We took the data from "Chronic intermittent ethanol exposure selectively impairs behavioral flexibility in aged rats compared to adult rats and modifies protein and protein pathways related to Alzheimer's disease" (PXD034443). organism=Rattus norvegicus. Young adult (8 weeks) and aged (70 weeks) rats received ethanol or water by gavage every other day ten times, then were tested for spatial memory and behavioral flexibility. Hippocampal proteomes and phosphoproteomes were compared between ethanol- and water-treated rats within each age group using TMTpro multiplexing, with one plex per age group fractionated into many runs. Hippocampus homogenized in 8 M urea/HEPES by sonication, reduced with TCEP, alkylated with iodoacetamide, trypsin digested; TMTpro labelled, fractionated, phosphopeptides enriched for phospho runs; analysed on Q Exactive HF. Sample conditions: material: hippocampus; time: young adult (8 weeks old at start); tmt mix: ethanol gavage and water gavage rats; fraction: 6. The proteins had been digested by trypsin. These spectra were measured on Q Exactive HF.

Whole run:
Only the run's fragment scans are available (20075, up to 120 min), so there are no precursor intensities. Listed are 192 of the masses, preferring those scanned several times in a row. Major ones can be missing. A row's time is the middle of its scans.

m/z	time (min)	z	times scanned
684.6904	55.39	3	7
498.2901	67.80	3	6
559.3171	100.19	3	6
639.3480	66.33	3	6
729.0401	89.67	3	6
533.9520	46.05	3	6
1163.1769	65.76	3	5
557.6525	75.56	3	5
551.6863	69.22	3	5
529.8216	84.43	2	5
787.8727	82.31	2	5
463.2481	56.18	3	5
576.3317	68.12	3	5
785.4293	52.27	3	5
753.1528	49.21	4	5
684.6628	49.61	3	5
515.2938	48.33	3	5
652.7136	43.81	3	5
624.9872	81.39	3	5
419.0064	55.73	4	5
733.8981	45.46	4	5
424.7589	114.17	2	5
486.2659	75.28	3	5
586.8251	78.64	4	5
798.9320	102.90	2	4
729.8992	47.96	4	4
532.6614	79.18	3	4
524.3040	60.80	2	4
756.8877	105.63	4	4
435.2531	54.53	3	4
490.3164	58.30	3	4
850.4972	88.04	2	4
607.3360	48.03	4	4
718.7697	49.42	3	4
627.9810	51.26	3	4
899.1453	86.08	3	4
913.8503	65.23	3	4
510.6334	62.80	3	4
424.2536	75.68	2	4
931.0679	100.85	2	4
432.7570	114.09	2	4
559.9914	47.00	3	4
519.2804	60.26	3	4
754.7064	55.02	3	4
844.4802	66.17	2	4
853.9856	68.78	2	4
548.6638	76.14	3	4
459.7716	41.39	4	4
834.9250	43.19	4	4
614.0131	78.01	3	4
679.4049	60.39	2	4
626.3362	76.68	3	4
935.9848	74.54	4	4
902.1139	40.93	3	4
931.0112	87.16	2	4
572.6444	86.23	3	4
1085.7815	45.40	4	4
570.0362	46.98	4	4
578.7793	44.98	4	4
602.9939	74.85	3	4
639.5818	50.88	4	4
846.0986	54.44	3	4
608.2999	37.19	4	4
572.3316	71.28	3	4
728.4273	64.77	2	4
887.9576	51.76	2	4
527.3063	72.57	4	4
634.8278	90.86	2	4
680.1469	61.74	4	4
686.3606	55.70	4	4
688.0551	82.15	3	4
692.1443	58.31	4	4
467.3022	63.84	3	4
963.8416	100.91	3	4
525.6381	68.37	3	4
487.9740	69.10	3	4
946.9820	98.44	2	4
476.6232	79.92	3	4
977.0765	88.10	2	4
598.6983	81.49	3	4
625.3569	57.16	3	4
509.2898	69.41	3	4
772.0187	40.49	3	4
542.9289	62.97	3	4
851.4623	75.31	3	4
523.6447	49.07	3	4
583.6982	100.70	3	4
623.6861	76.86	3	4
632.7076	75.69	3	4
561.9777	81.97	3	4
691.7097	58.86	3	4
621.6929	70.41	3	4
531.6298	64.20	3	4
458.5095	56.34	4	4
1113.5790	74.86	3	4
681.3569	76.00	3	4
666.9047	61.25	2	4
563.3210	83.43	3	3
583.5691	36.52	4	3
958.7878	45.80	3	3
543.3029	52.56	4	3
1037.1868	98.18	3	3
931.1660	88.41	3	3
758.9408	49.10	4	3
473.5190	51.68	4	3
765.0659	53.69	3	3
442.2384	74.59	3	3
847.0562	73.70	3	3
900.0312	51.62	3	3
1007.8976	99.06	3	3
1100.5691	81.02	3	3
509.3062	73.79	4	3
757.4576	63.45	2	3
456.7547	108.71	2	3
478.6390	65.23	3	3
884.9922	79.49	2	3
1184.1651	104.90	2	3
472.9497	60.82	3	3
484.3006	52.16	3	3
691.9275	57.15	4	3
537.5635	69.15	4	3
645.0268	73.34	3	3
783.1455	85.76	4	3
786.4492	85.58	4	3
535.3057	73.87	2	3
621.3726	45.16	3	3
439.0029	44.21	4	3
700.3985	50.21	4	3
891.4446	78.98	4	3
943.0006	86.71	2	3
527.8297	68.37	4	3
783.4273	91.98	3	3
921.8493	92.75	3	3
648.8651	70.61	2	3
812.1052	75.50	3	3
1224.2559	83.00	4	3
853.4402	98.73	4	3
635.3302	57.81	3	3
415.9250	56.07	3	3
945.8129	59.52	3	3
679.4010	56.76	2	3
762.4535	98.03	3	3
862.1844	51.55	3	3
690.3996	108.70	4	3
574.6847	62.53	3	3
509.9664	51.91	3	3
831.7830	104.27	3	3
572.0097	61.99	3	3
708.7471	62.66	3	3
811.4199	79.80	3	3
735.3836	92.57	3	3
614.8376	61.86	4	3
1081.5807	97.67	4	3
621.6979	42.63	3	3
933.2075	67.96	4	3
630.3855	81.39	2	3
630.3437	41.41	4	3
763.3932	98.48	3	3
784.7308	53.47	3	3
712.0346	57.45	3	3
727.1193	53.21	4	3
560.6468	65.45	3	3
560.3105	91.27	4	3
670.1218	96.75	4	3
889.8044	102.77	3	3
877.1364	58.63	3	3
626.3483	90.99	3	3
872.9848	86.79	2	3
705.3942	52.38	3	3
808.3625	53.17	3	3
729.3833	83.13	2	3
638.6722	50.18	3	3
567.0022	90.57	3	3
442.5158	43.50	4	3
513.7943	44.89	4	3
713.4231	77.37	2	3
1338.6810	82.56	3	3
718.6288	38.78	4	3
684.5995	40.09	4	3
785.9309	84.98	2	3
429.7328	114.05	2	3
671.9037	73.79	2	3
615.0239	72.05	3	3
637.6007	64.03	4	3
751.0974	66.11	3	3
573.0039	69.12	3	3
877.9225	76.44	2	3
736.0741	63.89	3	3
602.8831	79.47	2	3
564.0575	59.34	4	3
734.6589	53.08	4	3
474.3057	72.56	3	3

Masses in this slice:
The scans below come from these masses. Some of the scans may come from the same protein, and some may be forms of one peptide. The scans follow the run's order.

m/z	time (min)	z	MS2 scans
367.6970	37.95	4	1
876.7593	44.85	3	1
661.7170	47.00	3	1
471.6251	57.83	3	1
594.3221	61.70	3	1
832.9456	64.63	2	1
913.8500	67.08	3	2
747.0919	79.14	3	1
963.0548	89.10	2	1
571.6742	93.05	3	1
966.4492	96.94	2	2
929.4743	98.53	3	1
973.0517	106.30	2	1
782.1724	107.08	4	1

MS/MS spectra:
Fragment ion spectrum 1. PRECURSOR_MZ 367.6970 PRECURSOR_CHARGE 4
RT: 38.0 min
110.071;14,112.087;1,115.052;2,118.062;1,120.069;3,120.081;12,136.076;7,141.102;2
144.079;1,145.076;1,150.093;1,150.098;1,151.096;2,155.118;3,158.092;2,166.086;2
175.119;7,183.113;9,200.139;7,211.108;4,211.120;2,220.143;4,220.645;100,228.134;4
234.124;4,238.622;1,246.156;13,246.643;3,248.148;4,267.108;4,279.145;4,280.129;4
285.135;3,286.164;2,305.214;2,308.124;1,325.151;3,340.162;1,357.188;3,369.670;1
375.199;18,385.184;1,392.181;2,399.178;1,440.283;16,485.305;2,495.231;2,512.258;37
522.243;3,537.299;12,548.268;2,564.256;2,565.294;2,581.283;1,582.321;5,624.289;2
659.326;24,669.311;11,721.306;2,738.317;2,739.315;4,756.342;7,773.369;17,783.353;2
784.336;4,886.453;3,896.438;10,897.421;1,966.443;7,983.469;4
Top hit: [+304.2071]-YNLNFHEAR (prob. 99%)
Protein: Hyaluronan and proteoglycan link protein 1 (Hapln1, P03994)
Ion assignments: 110.071: imm. H; 112.087: imm. R-NH3; 120.081: imm. F; 136.076: imm. Y; 158.092: y1-NH3; 175.119: y1; 200.139: NL-CO internal; 228.134: NL internal; 246.156: y2; 267.108: HE internal; 285.135: FH internal; 305.214: cleaved tag; 357.188: y3-H2O; 375.199: y3; 399.178: NFH internal; 440.283: a1; 495.231: y4-NH3; 512.258: y4; 565.294: b2-NH3; 582.321: b2; 659.326: y5; 756.342: y6-NH3; 773.369: y6; 886.453: y7; 983.469: y8-NH3

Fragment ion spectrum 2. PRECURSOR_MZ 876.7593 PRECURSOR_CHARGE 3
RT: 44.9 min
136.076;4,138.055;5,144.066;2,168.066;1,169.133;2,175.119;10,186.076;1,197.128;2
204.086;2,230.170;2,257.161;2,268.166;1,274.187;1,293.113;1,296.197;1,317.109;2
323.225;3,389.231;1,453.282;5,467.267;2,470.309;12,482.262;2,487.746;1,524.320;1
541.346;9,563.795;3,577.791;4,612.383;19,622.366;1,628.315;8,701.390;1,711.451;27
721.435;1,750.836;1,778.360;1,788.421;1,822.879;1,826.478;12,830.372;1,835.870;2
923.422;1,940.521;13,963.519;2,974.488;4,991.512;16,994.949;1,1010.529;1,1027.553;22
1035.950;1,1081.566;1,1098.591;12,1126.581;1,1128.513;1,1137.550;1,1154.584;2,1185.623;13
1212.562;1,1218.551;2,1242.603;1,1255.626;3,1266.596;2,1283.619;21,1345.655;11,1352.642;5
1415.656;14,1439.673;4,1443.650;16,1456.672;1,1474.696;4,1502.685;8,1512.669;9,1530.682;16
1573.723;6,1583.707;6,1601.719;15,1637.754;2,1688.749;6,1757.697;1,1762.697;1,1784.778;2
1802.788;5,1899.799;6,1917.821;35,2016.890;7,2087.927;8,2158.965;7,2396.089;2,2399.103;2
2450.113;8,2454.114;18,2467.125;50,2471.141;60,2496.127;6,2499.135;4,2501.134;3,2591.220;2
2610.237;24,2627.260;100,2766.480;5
Top hit: [+304.2071]-REQSGEYEC[+57.0215]SASNDVAAPVVR (prob. 99%)
Protein: Neurotrimin (Ntm, Q62718)
Ion assignments: 136.076: imm. Y; 169.133: PV-CO internal; 175.119: y1; 197.128: PV internal; 257.161: y2-NH3; 268.166: APV internal; 274.187: y2; 293.113: EY internal; 296.197: PVV internal; 317.109: SND internal; 453.282: y4-NH3; 470.309: y4; 487.746: b6-NH3^2; 524.320: y5-NH3; 541.346: y5; 577.791: b7^2; 612.383: y6; 701.390: b3-NH3; 711.451: y7; 788.421: b4-NH3; 826.478: y8; 835.870: b12-H2O^2; 940.521: y9; 963.519: a6; 974.488: b6-NH3; 991.512: b6; 1010.529: y10-NH3; 1027.553: y10; 1035.950: b16-NH3^2; 1081.566: y11-NH3; 1098.591: y11; 1126.581: a7; 1128.513: b18^2; 1137.550: b7-NH3; 1154.584: b7; 1185.623: y12; 1255.626: a8; 1266.596: b8-NH3; 1283.619: b8; 1345.655: y13; 1415.656: a9; 1443.650: b9; 1456.672: y14-H2O; 1474.696: y14; 1502.685: a10; 1512.669: b10-H2O; 1530.682: b10; 1573.723: a11; 1583.707: b11-H2O; 1601.719: b11; 1637.754: y15; 1688.749: b12; 1784.778: b13-H2O; 1802.788: b13; 1899.799: b14-H2O; 1917.821: b14; 2016.890: b15; 2087.927: b16; 2158.965: b17

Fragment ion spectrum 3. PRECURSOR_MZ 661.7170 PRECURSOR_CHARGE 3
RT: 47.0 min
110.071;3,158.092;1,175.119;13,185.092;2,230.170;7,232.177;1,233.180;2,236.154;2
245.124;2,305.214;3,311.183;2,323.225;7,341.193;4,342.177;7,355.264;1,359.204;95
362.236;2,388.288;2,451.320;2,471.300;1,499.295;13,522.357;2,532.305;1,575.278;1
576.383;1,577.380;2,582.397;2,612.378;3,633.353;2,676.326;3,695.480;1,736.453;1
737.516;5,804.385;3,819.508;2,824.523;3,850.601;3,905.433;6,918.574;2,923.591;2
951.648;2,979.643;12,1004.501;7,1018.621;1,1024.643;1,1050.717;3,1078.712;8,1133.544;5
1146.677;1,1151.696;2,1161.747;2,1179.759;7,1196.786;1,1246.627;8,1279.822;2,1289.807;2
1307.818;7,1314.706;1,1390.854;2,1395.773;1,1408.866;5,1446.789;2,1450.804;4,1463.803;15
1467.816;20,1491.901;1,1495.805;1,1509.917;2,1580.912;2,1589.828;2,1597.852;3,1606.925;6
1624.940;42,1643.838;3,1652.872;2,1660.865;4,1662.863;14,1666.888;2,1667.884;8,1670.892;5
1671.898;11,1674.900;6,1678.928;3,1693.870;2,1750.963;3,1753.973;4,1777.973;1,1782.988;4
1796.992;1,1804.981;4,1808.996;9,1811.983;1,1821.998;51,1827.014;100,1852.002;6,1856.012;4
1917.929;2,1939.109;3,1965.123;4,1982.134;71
Top hit: [+304.2071]-K[+304.2071]LEVTQTTDPSR (prob. 99%)
Protein: Seizure 6-like protein 2 (Sez6l2, A6I9J3)
Ion assignments: 158.092: y1-NH3; 175.119: y1; 245.124: y2-NH3; 305.214: cleaved tag; 341.193: y3-H2O; 342.177: y3-NH3; 359.204: y3; 575.278: y5; 676.326: y6; 737.516: b1; 804.385: y7; 850.601: b2; 905.433: y8; 951.648: a3; 979.643: b3; 1004.501: y9; 1050.717: a4; 1078.712: b4; 1133.544: y10; 1161.747: b5-H2O; 1179.759: b5; 1246.627: y11; 1279.822: a6; 1289.807: b6-H2O; 1307.818: b6; 1390.854: b7-H2O; 1408.866: b7; 1491.901: b8-H2O; 1509.917: b8; 1606.925: b9-H2O; 1624.940: b9

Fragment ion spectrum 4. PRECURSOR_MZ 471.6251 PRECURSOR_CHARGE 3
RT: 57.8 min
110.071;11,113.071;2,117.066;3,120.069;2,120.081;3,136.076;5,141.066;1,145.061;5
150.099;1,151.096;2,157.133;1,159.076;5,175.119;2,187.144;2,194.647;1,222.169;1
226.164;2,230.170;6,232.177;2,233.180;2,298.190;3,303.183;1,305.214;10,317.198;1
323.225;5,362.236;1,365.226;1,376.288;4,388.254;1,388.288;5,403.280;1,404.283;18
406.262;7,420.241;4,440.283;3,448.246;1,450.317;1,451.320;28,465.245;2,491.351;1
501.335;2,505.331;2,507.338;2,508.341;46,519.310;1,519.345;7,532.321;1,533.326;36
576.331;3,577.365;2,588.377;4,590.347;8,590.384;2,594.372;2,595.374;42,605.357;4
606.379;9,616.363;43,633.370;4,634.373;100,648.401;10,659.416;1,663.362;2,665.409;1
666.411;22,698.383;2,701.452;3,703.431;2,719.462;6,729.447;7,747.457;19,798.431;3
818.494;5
Top hit: [+304.2071]-VETIASGK[+304.2071] (prob. 99%)
Protein: G protein-regulated inducer of neurite outgrowth 1 (Gprin1, A0A8I6AJM0)
Ion assignments: 117.066: SG-CO internal; 141.066: AS-H2O internal; 145.061: SG internal; 159.076: AS internal; 226.164: y1^2; 298.190: y3^2; 305.214: cleaved tag; 376.288: a1; 404.283: b1; 451.320: y1; 505.331: a2; 508.341: y2; 533.326: b2; 577.365: y3-H2O; 595.374: y3; 606.379: a3; 616.363: b3-H2O; 634.373: b3; 648.401: y4-H2O; 666.411: y4; 719.462: a4; 729.447: b4-H2O; 747.457: b4; 818.494: b5

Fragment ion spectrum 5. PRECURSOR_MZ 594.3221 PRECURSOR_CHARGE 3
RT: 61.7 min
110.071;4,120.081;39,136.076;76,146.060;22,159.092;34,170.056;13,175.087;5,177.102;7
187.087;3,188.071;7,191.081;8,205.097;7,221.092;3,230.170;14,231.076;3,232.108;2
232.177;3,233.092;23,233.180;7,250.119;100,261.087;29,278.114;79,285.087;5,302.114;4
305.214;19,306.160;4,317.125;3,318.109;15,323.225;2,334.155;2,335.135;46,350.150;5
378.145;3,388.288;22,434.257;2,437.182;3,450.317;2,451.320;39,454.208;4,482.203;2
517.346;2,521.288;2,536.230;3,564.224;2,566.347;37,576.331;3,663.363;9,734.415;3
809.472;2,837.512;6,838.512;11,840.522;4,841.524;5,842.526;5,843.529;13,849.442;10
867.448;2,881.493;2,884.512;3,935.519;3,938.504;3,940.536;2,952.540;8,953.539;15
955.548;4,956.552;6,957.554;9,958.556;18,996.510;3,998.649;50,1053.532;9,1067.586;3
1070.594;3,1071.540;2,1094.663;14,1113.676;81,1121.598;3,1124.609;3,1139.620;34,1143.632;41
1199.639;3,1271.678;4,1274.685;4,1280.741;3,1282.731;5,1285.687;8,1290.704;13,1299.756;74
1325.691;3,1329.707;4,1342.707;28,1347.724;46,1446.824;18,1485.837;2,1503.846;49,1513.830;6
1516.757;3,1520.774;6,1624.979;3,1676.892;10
Top hit: NYGFWDK[+304.2071]DK[+304.2071] (prob. 99%)
Protein: Hyaluronan and proteoglycan link protein 1 (Hapln1, P03994)
Ion assignments: 120.081: imm. F; 136.076: imm. Y; 159.092: imm. W; 177.102: GF-CO internal; 205.097: GF internal; 221.092: YG internal; 250.119: a2; 261.087: b2-NH3; 278.114: b2; 302.114: WD internal; 305.214: cleaved tag; 306.160: FW-CO internal; 317.125: b3-H2O; 318.109: b3-NH3; 334.155: FW internal; 335.135: b3; 451.320: y1; 454.208: a4; 482.203: b4; 566.347: y2; 663.363: DK[+304.2071]D internal; 734.415: WDK[+304.2071] internal; 849.442: WDK[+304.2071]D internal; 998.649: y3; 1113.676: y4; 1282.731: y5-NH3; 1299.756: y5; 1446.824: y6; 1485.837: y7-H2O; 1503.846: y7

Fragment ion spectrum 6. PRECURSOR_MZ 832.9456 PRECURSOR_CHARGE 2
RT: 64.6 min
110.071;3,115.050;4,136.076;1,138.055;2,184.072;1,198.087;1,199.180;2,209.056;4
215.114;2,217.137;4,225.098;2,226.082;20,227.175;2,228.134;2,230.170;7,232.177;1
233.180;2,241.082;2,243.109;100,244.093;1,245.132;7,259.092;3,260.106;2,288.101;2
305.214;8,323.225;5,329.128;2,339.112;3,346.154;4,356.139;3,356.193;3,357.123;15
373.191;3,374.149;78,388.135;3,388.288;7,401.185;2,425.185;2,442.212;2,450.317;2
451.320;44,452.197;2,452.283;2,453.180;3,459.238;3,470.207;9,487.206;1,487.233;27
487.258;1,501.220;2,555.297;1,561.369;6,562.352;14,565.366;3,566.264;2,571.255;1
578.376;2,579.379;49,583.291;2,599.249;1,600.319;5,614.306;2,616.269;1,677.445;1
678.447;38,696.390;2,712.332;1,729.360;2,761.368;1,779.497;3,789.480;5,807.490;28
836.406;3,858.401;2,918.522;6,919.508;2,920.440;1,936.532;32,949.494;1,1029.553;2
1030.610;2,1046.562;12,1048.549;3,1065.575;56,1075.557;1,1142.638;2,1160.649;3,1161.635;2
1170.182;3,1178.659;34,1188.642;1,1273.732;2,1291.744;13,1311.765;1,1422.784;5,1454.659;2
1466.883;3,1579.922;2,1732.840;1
Top hit: NQMLIEEEVQK[+304.2071] (prob. 99%)
Protein: Ubiquitin carboxyl-terminal hydrolase (Uchl5, A0ABK0LGX9)
Ion assignments: 199.180: LI-CO internal; 215.114: a2; 217.137: ML-CO internal; 225.098: b2-H2O; 226.082: b2-NH3; 227.175: LI internal; 228.134: VQ internal; 241.082: EE-H2O internal; 243.109: b2; 245.132: ML internal; 259.092: EE internal; 260.106: QM internal; 305.214: cleaved tag; 346.154: a3; 356.139: b3-H2O; 357.123: b3-NH3; 373.191: QML internal; 374.149: b3; 388.135: EEE internal; 451.320: y1; 459.238: a4; 470.207: b4-NH3; 487.206: EEEV internal; 487.233: b4; 487.258: MLIE internal; 501.220: IEEE internal; 561.369: y2-H2O; 562.352: y2-NH3; 579.379: y2; 583.291: b5-NH3; 600.319: b5; 678.447: y3; 712.332: b6-NH3; 729.360: b6; 789.480: y4-H2O; 807.490: y4; 858.401: b7; 918.522: y5-H2O; 919.508: y5-NH3; 936.532: y5; 1048.549: y6-NH3; 1065.575: y6; 1160.649: y7-H2O; 1161.635: y7-NH3; 1178.659: y7; 1273.732: y8-H2O; 1291.744: y8; 1422.784: y9

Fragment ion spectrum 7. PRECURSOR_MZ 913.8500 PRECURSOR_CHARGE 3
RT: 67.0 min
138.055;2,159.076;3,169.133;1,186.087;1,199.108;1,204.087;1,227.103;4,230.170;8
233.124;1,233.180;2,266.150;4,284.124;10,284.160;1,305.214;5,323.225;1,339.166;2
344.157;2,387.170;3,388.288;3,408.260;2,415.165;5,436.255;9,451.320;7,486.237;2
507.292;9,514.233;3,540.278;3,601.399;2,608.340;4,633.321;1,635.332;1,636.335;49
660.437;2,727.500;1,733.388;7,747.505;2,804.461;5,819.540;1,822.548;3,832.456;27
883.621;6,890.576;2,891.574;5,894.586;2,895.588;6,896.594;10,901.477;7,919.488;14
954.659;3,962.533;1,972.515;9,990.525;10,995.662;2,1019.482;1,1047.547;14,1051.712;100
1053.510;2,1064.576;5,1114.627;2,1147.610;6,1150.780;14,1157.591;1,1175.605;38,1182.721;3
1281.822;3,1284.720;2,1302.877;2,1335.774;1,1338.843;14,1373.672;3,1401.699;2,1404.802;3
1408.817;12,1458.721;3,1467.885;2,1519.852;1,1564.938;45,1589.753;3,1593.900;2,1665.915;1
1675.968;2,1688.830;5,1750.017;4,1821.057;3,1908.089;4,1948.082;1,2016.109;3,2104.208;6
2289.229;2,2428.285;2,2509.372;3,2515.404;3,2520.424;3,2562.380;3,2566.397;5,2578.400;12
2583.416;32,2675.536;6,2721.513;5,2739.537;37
Top hit: [+304.2071]-MAEPVSAGQPEGMVPAK[+304.2071]K[+304.2071] (prob. 99%)
Protein: G protein-regulated inducer of neurite outgrowth 1 (Gprin1, A0A8I6AJM0)
Ion assignments: 159.076: SA internal; 186.087: GQ internal; 199.108: EP-CO internal; 227.103: EP internal; 266.150: PVS-H2O internal; 284.124: PEG internal; 284.160: PVS internal; 305.214: cleaved tag; 344.157: SAGQ internal; 408.260: a1; 415.165: PEGM internal; 436.255: b1; 451.320: y1; 507.292: b2; 514.233: PEGMV internal; 540.278: PVSAGQ internal; 601.399: PAK[+304.2071] internal; 608.340: a3; 636.335: b3; 733.388: b4; 804.461: a5; 832.456: b5; 883.621: y2; 901.477: b6-H2O; 919.488: b6; 954.659: y3; 962.533: a7; 972.515: b7-H2O; 990.525: b7; 1047.547: b8; 1051.712: y4; 1147.610: a9; 1150.780: y5; 1157.591: b9-H2O; 1175.605: b9; 1281.822: y6; 1338.843: y7; 1401.699: b11; 1458.721: b12; 1467.885: y8; 1564.938: y9; 1589.753: b13; 1675.968: y10-NH3; 1688.830: b14; 1750.017: y11; 1821.057: y12; 1908.089: y13; 2104.208: y15; 2289.229: b17; 2739.537: precursor

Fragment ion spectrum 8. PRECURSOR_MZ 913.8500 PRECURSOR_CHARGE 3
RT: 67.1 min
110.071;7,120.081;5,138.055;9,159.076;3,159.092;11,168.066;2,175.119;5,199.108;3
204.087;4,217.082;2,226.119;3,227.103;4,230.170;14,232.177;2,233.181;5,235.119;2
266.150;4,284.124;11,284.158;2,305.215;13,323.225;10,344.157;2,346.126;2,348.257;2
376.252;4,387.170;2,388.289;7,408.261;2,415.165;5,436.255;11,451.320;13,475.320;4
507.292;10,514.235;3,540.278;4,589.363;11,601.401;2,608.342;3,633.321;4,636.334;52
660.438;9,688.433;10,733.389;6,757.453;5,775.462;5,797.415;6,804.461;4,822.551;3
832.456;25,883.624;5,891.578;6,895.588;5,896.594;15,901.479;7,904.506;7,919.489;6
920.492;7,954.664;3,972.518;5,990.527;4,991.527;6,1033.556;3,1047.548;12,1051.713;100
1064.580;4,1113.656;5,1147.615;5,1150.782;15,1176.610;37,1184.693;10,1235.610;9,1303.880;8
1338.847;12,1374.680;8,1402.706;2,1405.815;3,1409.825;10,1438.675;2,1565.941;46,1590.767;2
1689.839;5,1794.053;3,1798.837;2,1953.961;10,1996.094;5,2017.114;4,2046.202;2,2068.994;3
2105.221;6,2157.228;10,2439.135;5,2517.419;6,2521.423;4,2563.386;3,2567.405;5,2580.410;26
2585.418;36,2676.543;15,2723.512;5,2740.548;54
Same precursor as scan 7 and at about the same time. Shared peaks include scan 7's b7, b8, y1, y2, y3, y4, y5 and y7.
Top hit: [+304.2071]-MAEPVSAGQPEGMVPAK[+304.2071]K[+304.2071] (prob. 99%)
Protein: G protein-regulated inducer of neurite outgrowth 1 (Gprin1, A0A8I6AJM0)
Ion assignments: 284.124: PEG internal; 305.215: cleaved tag; 344.157: SAGQ internal; 408.261: a1; 415.165: PEGM internal; 436.255: b1; 451.320: y1; 507.292: b2; 514.235: PEGMV internal; 540.278: PVSAGQ internal; 601.401: PAK[+304.2071] internal; 608.342: a3; 636.334: b3; 733.389: b4; 804.461: a5; 832.456: b5; 883.624: y2; 901.479: b6-H2O; 919.489: b6; 920.492: b6 13C; 954.664: y3; 972.518: b7-H2O; 990.527: b7; 1047.548: b8; 1051.713: y4; 1150.782: y5; 1338.847: y7

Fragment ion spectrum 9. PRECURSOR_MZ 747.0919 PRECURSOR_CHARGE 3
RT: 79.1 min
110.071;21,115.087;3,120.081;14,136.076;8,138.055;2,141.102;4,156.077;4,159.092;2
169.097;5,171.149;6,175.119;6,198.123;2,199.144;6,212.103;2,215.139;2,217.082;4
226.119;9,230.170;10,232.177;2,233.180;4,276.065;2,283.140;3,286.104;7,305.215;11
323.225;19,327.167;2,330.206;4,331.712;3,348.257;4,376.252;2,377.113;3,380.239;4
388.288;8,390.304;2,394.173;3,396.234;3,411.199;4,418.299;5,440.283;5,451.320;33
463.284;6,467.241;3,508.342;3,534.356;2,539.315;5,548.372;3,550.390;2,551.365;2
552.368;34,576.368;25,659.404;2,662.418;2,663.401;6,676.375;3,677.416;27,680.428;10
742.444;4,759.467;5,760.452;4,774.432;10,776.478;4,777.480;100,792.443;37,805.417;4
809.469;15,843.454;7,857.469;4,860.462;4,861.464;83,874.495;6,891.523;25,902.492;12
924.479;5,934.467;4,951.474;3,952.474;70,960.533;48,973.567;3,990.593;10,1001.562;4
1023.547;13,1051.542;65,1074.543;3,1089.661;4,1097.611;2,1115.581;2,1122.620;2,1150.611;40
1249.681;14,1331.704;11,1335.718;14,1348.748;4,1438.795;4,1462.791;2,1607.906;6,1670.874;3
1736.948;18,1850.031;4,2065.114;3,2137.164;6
Top hit: [+304.2071]-GTLTDC[+57.0215]VVVVNPQTK[+304.2071] (prob. 99%)
Protein: Heterogeneous nuclear ribonucleoprotein A0 (Hnrnpa0, A0ABK0LU98)
Ion assignments: 171.149: VV-CO internal; 198.123: PQ-CO internal; 199.144: VV internal; 212.103: NP internal; 215.139: TL internal; 217.082: TD internal; 226.119: PQ internal; 276.065: DC[+57.0215] internal; 305.215: cleaved tag; 327.167: PQT internal; 331.712: y3-H2O^2; 377.113: TDC[+57.0215] internal; 380.239: y4-H2O^2; 451.320: y1; 463.284: b2; 534.356: y2-H2O; 548.372: a3; 552.368: y2; 576.368: b3; 659.404: b4-H2O; 662.418: y3-H2O; 663.401: y3-NH3; 677.416: b4; 680.428: y3; 759.467: y4-H2O; 760.452: y4-NH3; 774.432: b5-H2O; 777.480: y4; 792.443: b5; 874.495: y5-NH3; 891.523: y5; 924.479: a6; 934.467: b6-H2O; 952.474: b6; 973.567: y6-NH3; 990.593: y6; 1023.547: a7; 1051.542: b7; 1089.661: y7; 1122.620: a8; 1150.611: b8; 1249.681: b9; 1348.748: b10; 1462.791: b11; 1670.874: b13-NH3

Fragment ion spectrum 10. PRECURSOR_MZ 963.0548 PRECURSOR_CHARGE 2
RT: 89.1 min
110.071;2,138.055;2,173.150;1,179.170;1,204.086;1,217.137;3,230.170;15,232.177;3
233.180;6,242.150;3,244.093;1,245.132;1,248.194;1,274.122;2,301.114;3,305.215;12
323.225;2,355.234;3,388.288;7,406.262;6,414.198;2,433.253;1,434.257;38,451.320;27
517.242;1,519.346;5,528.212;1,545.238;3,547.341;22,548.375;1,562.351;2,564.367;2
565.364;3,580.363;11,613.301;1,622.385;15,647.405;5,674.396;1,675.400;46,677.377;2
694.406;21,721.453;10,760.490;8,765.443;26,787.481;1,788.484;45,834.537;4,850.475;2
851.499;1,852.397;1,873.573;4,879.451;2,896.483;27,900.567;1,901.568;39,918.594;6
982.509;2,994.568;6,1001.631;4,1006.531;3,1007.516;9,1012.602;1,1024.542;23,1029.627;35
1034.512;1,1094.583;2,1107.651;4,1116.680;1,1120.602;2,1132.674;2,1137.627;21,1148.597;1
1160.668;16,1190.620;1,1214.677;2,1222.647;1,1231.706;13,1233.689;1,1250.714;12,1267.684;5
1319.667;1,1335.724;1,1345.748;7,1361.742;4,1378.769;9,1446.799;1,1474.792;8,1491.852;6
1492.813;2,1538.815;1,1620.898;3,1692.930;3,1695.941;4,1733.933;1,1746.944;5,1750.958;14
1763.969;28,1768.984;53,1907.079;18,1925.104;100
Top hit: [+304.2071]-EIQLLQMANEK[+304.2071] (prob. 99%)
Protein: TBC1 domain family member 24 (Tbc1d24, A0A0G2K5B0)
Ion assignments: 242.150: IQ internal; 244.093: NE internal; 305.215: cleaved tag; 355.234: IQL internal; 406.262: a1; 434.257: b1; 451.320: y1; 519.346: a2; 547.341: b2; 562.351: y2-H2O; 580.363: y2; 647.405: a3; 675.400: b3; 677.377: y3-NH3; 694.406: y3; 760.490: a4; 765.443: y4; 788.484: b4; 873.573: a5; 879.451: y5-NH3; 896.483: y5; 901.568: b5; 1001.631: a6; 1006.531: y6-H2O; 1007.516: y6-NH3; 1012.602: b6-NH3; 1024.542: y6; 1029.627: b6; 1120.602: y7-NH3; 1132.674: a7; 1137.627: y7; 1160.668: b7; 1214.677: b8-NH3; 1231.706: b8; 1233.689: y8-NH3; 1250.714: y8; 1345.748: b9; 1361.742: y9-NH3; 1378.769: y9; 1446.799: a10; 1474.792: b10; 1491.852: y10; 1925.104: precursor

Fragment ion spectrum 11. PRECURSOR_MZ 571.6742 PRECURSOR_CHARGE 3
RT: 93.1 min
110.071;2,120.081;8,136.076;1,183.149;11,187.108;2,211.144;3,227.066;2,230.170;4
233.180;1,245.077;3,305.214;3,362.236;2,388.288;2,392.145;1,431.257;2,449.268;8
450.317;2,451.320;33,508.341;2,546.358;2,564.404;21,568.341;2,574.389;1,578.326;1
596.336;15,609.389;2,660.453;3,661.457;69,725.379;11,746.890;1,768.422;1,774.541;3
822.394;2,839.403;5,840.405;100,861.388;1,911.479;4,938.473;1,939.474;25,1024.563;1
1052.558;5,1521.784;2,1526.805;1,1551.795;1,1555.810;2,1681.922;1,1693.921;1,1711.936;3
Top hit: [+304.2071]-GSFEDVLPLK[+304.2071] (prob. 99%)
Protein: Ras-related and estrogen-regulated growth inhibitor (Rerg, A6IMK1)
Ion assignments: 120.081: imm. F; 183.149: LP-CO internal; 211.144: LP internal; 227.066: ED-H2O internal; 245.077: ED internal; 305.214: cleaved tag; 362.236: b1; 392.145: FED internal; 431.257: b2-H2O; 449.268: b2; 451.320: y1; 564.404: y2; 568.341: a3; 578.326: b3-H2O; 596.336: b3; 661.457: y3; 725.379: b4; 774.541: y4; 822.394: b5-H2O; 840.405: b5; 911.479: a6; 939.474: b6; 1024.563: a7; 1052.558: b7

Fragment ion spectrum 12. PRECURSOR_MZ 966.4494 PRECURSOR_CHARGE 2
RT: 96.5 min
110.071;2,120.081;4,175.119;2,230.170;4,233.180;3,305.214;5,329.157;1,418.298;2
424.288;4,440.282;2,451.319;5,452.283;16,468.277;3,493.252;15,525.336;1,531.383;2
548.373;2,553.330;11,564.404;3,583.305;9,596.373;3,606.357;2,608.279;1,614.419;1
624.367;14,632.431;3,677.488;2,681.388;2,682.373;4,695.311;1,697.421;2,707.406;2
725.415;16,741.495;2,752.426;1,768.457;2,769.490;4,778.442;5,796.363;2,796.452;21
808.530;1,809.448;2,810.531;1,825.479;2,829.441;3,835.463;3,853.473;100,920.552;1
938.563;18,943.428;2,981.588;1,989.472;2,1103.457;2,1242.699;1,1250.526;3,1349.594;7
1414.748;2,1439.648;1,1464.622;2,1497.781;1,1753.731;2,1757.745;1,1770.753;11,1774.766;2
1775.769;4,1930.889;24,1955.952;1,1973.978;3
Top hit: [+304.2071]-YDVFC[+57.0215]FTSN[+0.9840]FNGR (prob. 99%)
Protein: Hyaluronan and proteoglycan link protein 1 (Hapln1, P03994)
Ion assignments: 120.081: imm. F; 175.119: y1; 305.214: cleaved tag; 329.157: y3-NH3; 440.282: a1; 468.277: b1; 493.252: y4; 583.305: b2; 608.279: y5; 682.373: b3; 695.311: y6; 796.363: y7; 829.441: b4; 943.428: y8; 989.472: b5; 1103.457: y9; 1250.526: y10; 1349.594: y11; 1439.648: b9; 1464.622: y12

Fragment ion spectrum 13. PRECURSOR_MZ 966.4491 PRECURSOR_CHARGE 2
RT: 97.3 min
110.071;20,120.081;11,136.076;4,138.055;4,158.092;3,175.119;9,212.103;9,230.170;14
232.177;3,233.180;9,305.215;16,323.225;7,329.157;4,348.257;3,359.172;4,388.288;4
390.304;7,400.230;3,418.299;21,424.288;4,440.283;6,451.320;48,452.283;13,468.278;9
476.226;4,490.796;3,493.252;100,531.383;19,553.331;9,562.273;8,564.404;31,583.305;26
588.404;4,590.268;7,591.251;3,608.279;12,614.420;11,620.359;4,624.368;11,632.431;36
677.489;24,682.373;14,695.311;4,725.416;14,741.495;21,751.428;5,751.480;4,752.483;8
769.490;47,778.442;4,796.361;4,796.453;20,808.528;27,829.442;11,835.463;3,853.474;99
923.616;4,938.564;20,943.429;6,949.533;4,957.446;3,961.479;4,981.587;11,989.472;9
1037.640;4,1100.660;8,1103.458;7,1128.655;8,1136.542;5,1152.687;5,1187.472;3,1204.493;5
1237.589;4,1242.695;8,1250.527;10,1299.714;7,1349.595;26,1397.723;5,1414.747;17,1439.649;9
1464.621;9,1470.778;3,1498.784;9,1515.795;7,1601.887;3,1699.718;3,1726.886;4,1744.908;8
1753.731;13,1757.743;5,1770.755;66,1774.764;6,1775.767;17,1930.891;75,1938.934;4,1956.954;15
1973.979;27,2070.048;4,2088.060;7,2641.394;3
The same precursor as scan 12. Recurring here: scan 12's y5, y6, y7, y8, y9, y10, y11 and y12.
Top hit: [+304.2071]-YDVFC[+57.0215]FTSN[+0.9840]FNGR (prob. 99%)
Protein: Hyaluronan and proteoglycan link protein 1 (Hapln1, P03994)
Ion assignments: 120.081: imm. F; 136.076: imm. Y; 158.092: y1-NH3; 175.119: y1; 305.215: cleaved tag; 329.157: y3-NH3; 440.283: a1; 468.278: b1; 476.226: y4-NH3; 493.252: y4; 583.305: b2; 591.251: y5-NH3; 608.279: y5; 682.373: b3; 695.311: y6; 796.361: y7; 829.442: b4; 943.429: y8; 957.446: precursor-H2O^2; 961.479: a5; 989.472: b5; 1103.458: y9; 1136.542: b6; 1237.589: b7; 1250.527: y10; 1349.595: y11; 1439.649: b9; 1464.621: y12

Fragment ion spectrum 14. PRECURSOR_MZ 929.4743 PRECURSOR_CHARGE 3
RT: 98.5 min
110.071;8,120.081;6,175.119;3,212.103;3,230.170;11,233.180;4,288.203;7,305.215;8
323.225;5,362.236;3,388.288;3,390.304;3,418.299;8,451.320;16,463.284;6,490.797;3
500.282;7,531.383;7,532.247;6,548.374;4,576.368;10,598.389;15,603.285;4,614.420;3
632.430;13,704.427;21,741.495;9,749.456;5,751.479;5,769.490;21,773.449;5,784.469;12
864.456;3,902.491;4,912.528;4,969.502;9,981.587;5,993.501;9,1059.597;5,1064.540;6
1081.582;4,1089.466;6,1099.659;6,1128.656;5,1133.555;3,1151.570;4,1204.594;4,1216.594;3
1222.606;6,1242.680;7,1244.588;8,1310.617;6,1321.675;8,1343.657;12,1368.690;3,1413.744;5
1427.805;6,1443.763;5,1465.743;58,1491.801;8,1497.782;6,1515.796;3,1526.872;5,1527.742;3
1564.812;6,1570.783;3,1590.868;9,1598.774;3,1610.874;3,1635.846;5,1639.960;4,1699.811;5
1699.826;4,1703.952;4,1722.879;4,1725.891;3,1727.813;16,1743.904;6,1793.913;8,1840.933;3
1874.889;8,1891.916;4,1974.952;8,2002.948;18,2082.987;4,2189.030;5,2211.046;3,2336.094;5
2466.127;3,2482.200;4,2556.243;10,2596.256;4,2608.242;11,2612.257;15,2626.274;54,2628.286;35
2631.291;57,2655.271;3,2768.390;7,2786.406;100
Top hit: no peptide assigned

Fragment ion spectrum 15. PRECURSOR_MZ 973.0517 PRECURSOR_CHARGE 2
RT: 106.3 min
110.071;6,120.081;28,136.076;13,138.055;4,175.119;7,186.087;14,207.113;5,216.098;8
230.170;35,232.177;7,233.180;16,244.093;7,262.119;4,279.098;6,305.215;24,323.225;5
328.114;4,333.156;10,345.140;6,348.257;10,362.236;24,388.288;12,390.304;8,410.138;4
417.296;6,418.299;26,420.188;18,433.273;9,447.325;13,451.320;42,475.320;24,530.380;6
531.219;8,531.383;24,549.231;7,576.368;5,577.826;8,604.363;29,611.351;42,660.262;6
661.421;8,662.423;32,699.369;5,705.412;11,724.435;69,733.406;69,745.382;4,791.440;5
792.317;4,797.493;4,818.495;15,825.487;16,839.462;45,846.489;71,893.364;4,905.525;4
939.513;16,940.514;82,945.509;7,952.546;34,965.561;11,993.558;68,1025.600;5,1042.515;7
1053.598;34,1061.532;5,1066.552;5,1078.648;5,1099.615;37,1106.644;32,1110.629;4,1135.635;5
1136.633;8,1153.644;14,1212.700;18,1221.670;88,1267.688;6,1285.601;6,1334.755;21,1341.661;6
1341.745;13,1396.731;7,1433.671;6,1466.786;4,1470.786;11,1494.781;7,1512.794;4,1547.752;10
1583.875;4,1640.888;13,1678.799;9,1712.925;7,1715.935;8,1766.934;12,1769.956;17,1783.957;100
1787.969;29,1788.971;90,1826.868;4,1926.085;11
Top hit: [+304.2071]-GIEELFLDLC[+57.0215]K[+304.2071] (prob. 99%)
Protein: Ras-related protein Rab-21 (Rab21, Q6AXT5)
Ion assignments: 120.081: imm. F; 305.215: cleaved tag; 362.236: b1; 447.325: a2; 451.320: y1; 475.320: b2; 576.368: a3; 604.363: b3; 611.351: y2; 705.412: a4; 724.435: y3; 733.406: b4; 818.495: a5; 839.462: y4; 846.489: b5; 952.546: y5; 965.561: a6; 993.558: b6; 1078.648: a7; 1099.615: y6; 1106.644: b7; 1212.700: y7; 1221.670: b8; 1334.755: b9; 1341.745: y8; 1466.786: a10; 1470.786: y9; 1494.781: b10; 1583.875: y10

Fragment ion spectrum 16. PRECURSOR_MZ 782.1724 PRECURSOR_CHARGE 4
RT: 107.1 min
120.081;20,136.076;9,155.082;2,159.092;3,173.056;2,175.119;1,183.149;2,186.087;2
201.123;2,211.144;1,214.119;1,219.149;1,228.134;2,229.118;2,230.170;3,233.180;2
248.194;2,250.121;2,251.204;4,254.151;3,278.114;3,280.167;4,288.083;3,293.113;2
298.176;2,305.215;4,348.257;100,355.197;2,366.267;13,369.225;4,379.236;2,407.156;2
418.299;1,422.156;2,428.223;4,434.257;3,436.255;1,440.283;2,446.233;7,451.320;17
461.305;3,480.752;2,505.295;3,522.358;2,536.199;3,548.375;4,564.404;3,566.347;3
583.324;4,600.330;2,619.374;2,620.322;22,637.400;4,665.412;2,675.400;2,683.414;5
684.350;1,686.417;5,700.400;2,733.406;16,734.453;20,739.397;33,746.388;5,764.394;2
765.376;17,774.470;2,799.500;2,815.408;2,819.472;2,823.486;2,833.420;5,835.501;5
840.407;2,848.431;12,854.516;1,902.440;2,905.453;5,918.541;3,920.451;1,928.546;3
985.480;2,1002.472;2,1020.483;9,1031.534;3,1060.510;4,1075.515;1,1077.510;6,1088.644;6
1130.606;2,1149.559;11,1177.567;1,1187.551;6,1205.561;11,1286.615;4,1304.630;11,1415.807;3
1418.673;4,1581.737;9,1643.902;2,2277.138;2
Top hit: [+304.2071]-MFYSSTGAPISVMFLTPGVTPWK[+304.2071] (prob. 99%)
Protein: Acid sphingomyelinase-like phosphodiesterase (Smpdl3b, Q4V7D9)
Ion assignments: 120.081: imm. F; 136.076: imm. Y; 159.092: imm. W; 254.151: PGV internal; 280.167: PIS-H2O internal; 298.176: PIS internal; 305.215: cleaved tag; 355.197: TPGV internal; 436.255: b1; 451.320: y1; 583.324: b2; 637.400: y2; 734.453: y3; 746.388: b3; 815.408: b4-H2O; 833.420: b4; 835.501: y4; 902.440: b5-H2O; 920.451: b5; 1060.510: b7-H2O; 1088.644: y7; 1149.559: b8

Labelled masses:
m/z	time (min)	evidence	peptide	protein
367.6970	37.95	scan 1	[+304.2071]-YNLNFHEAR	Hapln1
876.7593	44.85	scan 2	[+304.2071]-REQSGEYEC[+57.0215]SASNDVAAPVVR	Ntm
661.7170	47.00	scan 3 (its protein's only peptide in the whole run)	[+304.2071]-K[+304.2071]LEVTQTTDPSR	Sez6l2 (rests on one peptide)
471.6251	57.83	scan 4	[+304.2071]-VETIASGK[+304.2071]	Gprin1
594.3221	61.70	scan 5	NYGFWDK[+304.2071]DK[+304.2071]	Hapln1
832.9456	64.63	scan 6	NQMLIEEEVQK[+304.2071]	Uchl5
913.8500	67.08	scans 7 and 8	[+304.2071]-MAEPVSAGQPEGMVPAK[+304.2071]K[+304.2071]	Gprin1
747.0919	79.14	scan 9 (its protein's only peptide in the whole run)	[+304.2071]-GTLTDC[+57.0215]VVVVNPQTK[+304.2071]	Hnrnpa0 (rests on one peptide)
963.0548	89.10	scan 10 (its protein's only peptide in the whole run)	[+304.2071]-EIQLLQMANEK[+304.2071]	Tbc1d24 (rests on one peptide)
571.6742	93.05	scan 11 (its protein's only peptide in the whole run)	[+304.2071]-GSFEDVLPLK[+304.2071]	Rerg (rests on one peptide)
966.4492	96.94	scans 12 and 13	[+304.2071]-YDVFC[+57.0215]FTSN[+0.9840]FNGR	Hapln1
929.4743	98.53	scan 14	not assigned	-
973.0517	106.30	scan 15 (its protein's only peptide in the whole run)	[+304.2071]-GIEELFLDLC[+57.0215]K[+304.2071]	Rab21 (rests on one peptide)
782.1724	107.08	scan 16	[+304.2071]-MFYSSTGAPISVMFLTPGVTPWK[+304.2071]	Smpdl3b

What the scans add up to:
- Scans 1, 5, 12 and 13: 3 peptides of Hyaluronan and proteoglycan link protein 1 (Hapln1, P03994). These scans cover residues 170-178, 237-245 and 248-260 of its 354 residues.
- Scans 4, 7 and 8: 2 peptides of G protein-regulated inducer of neurite outgrowth 1 (Gprin1, A0A8I6AJM0). These scans cover residues 188-195 and 312-329 of its 914 residues.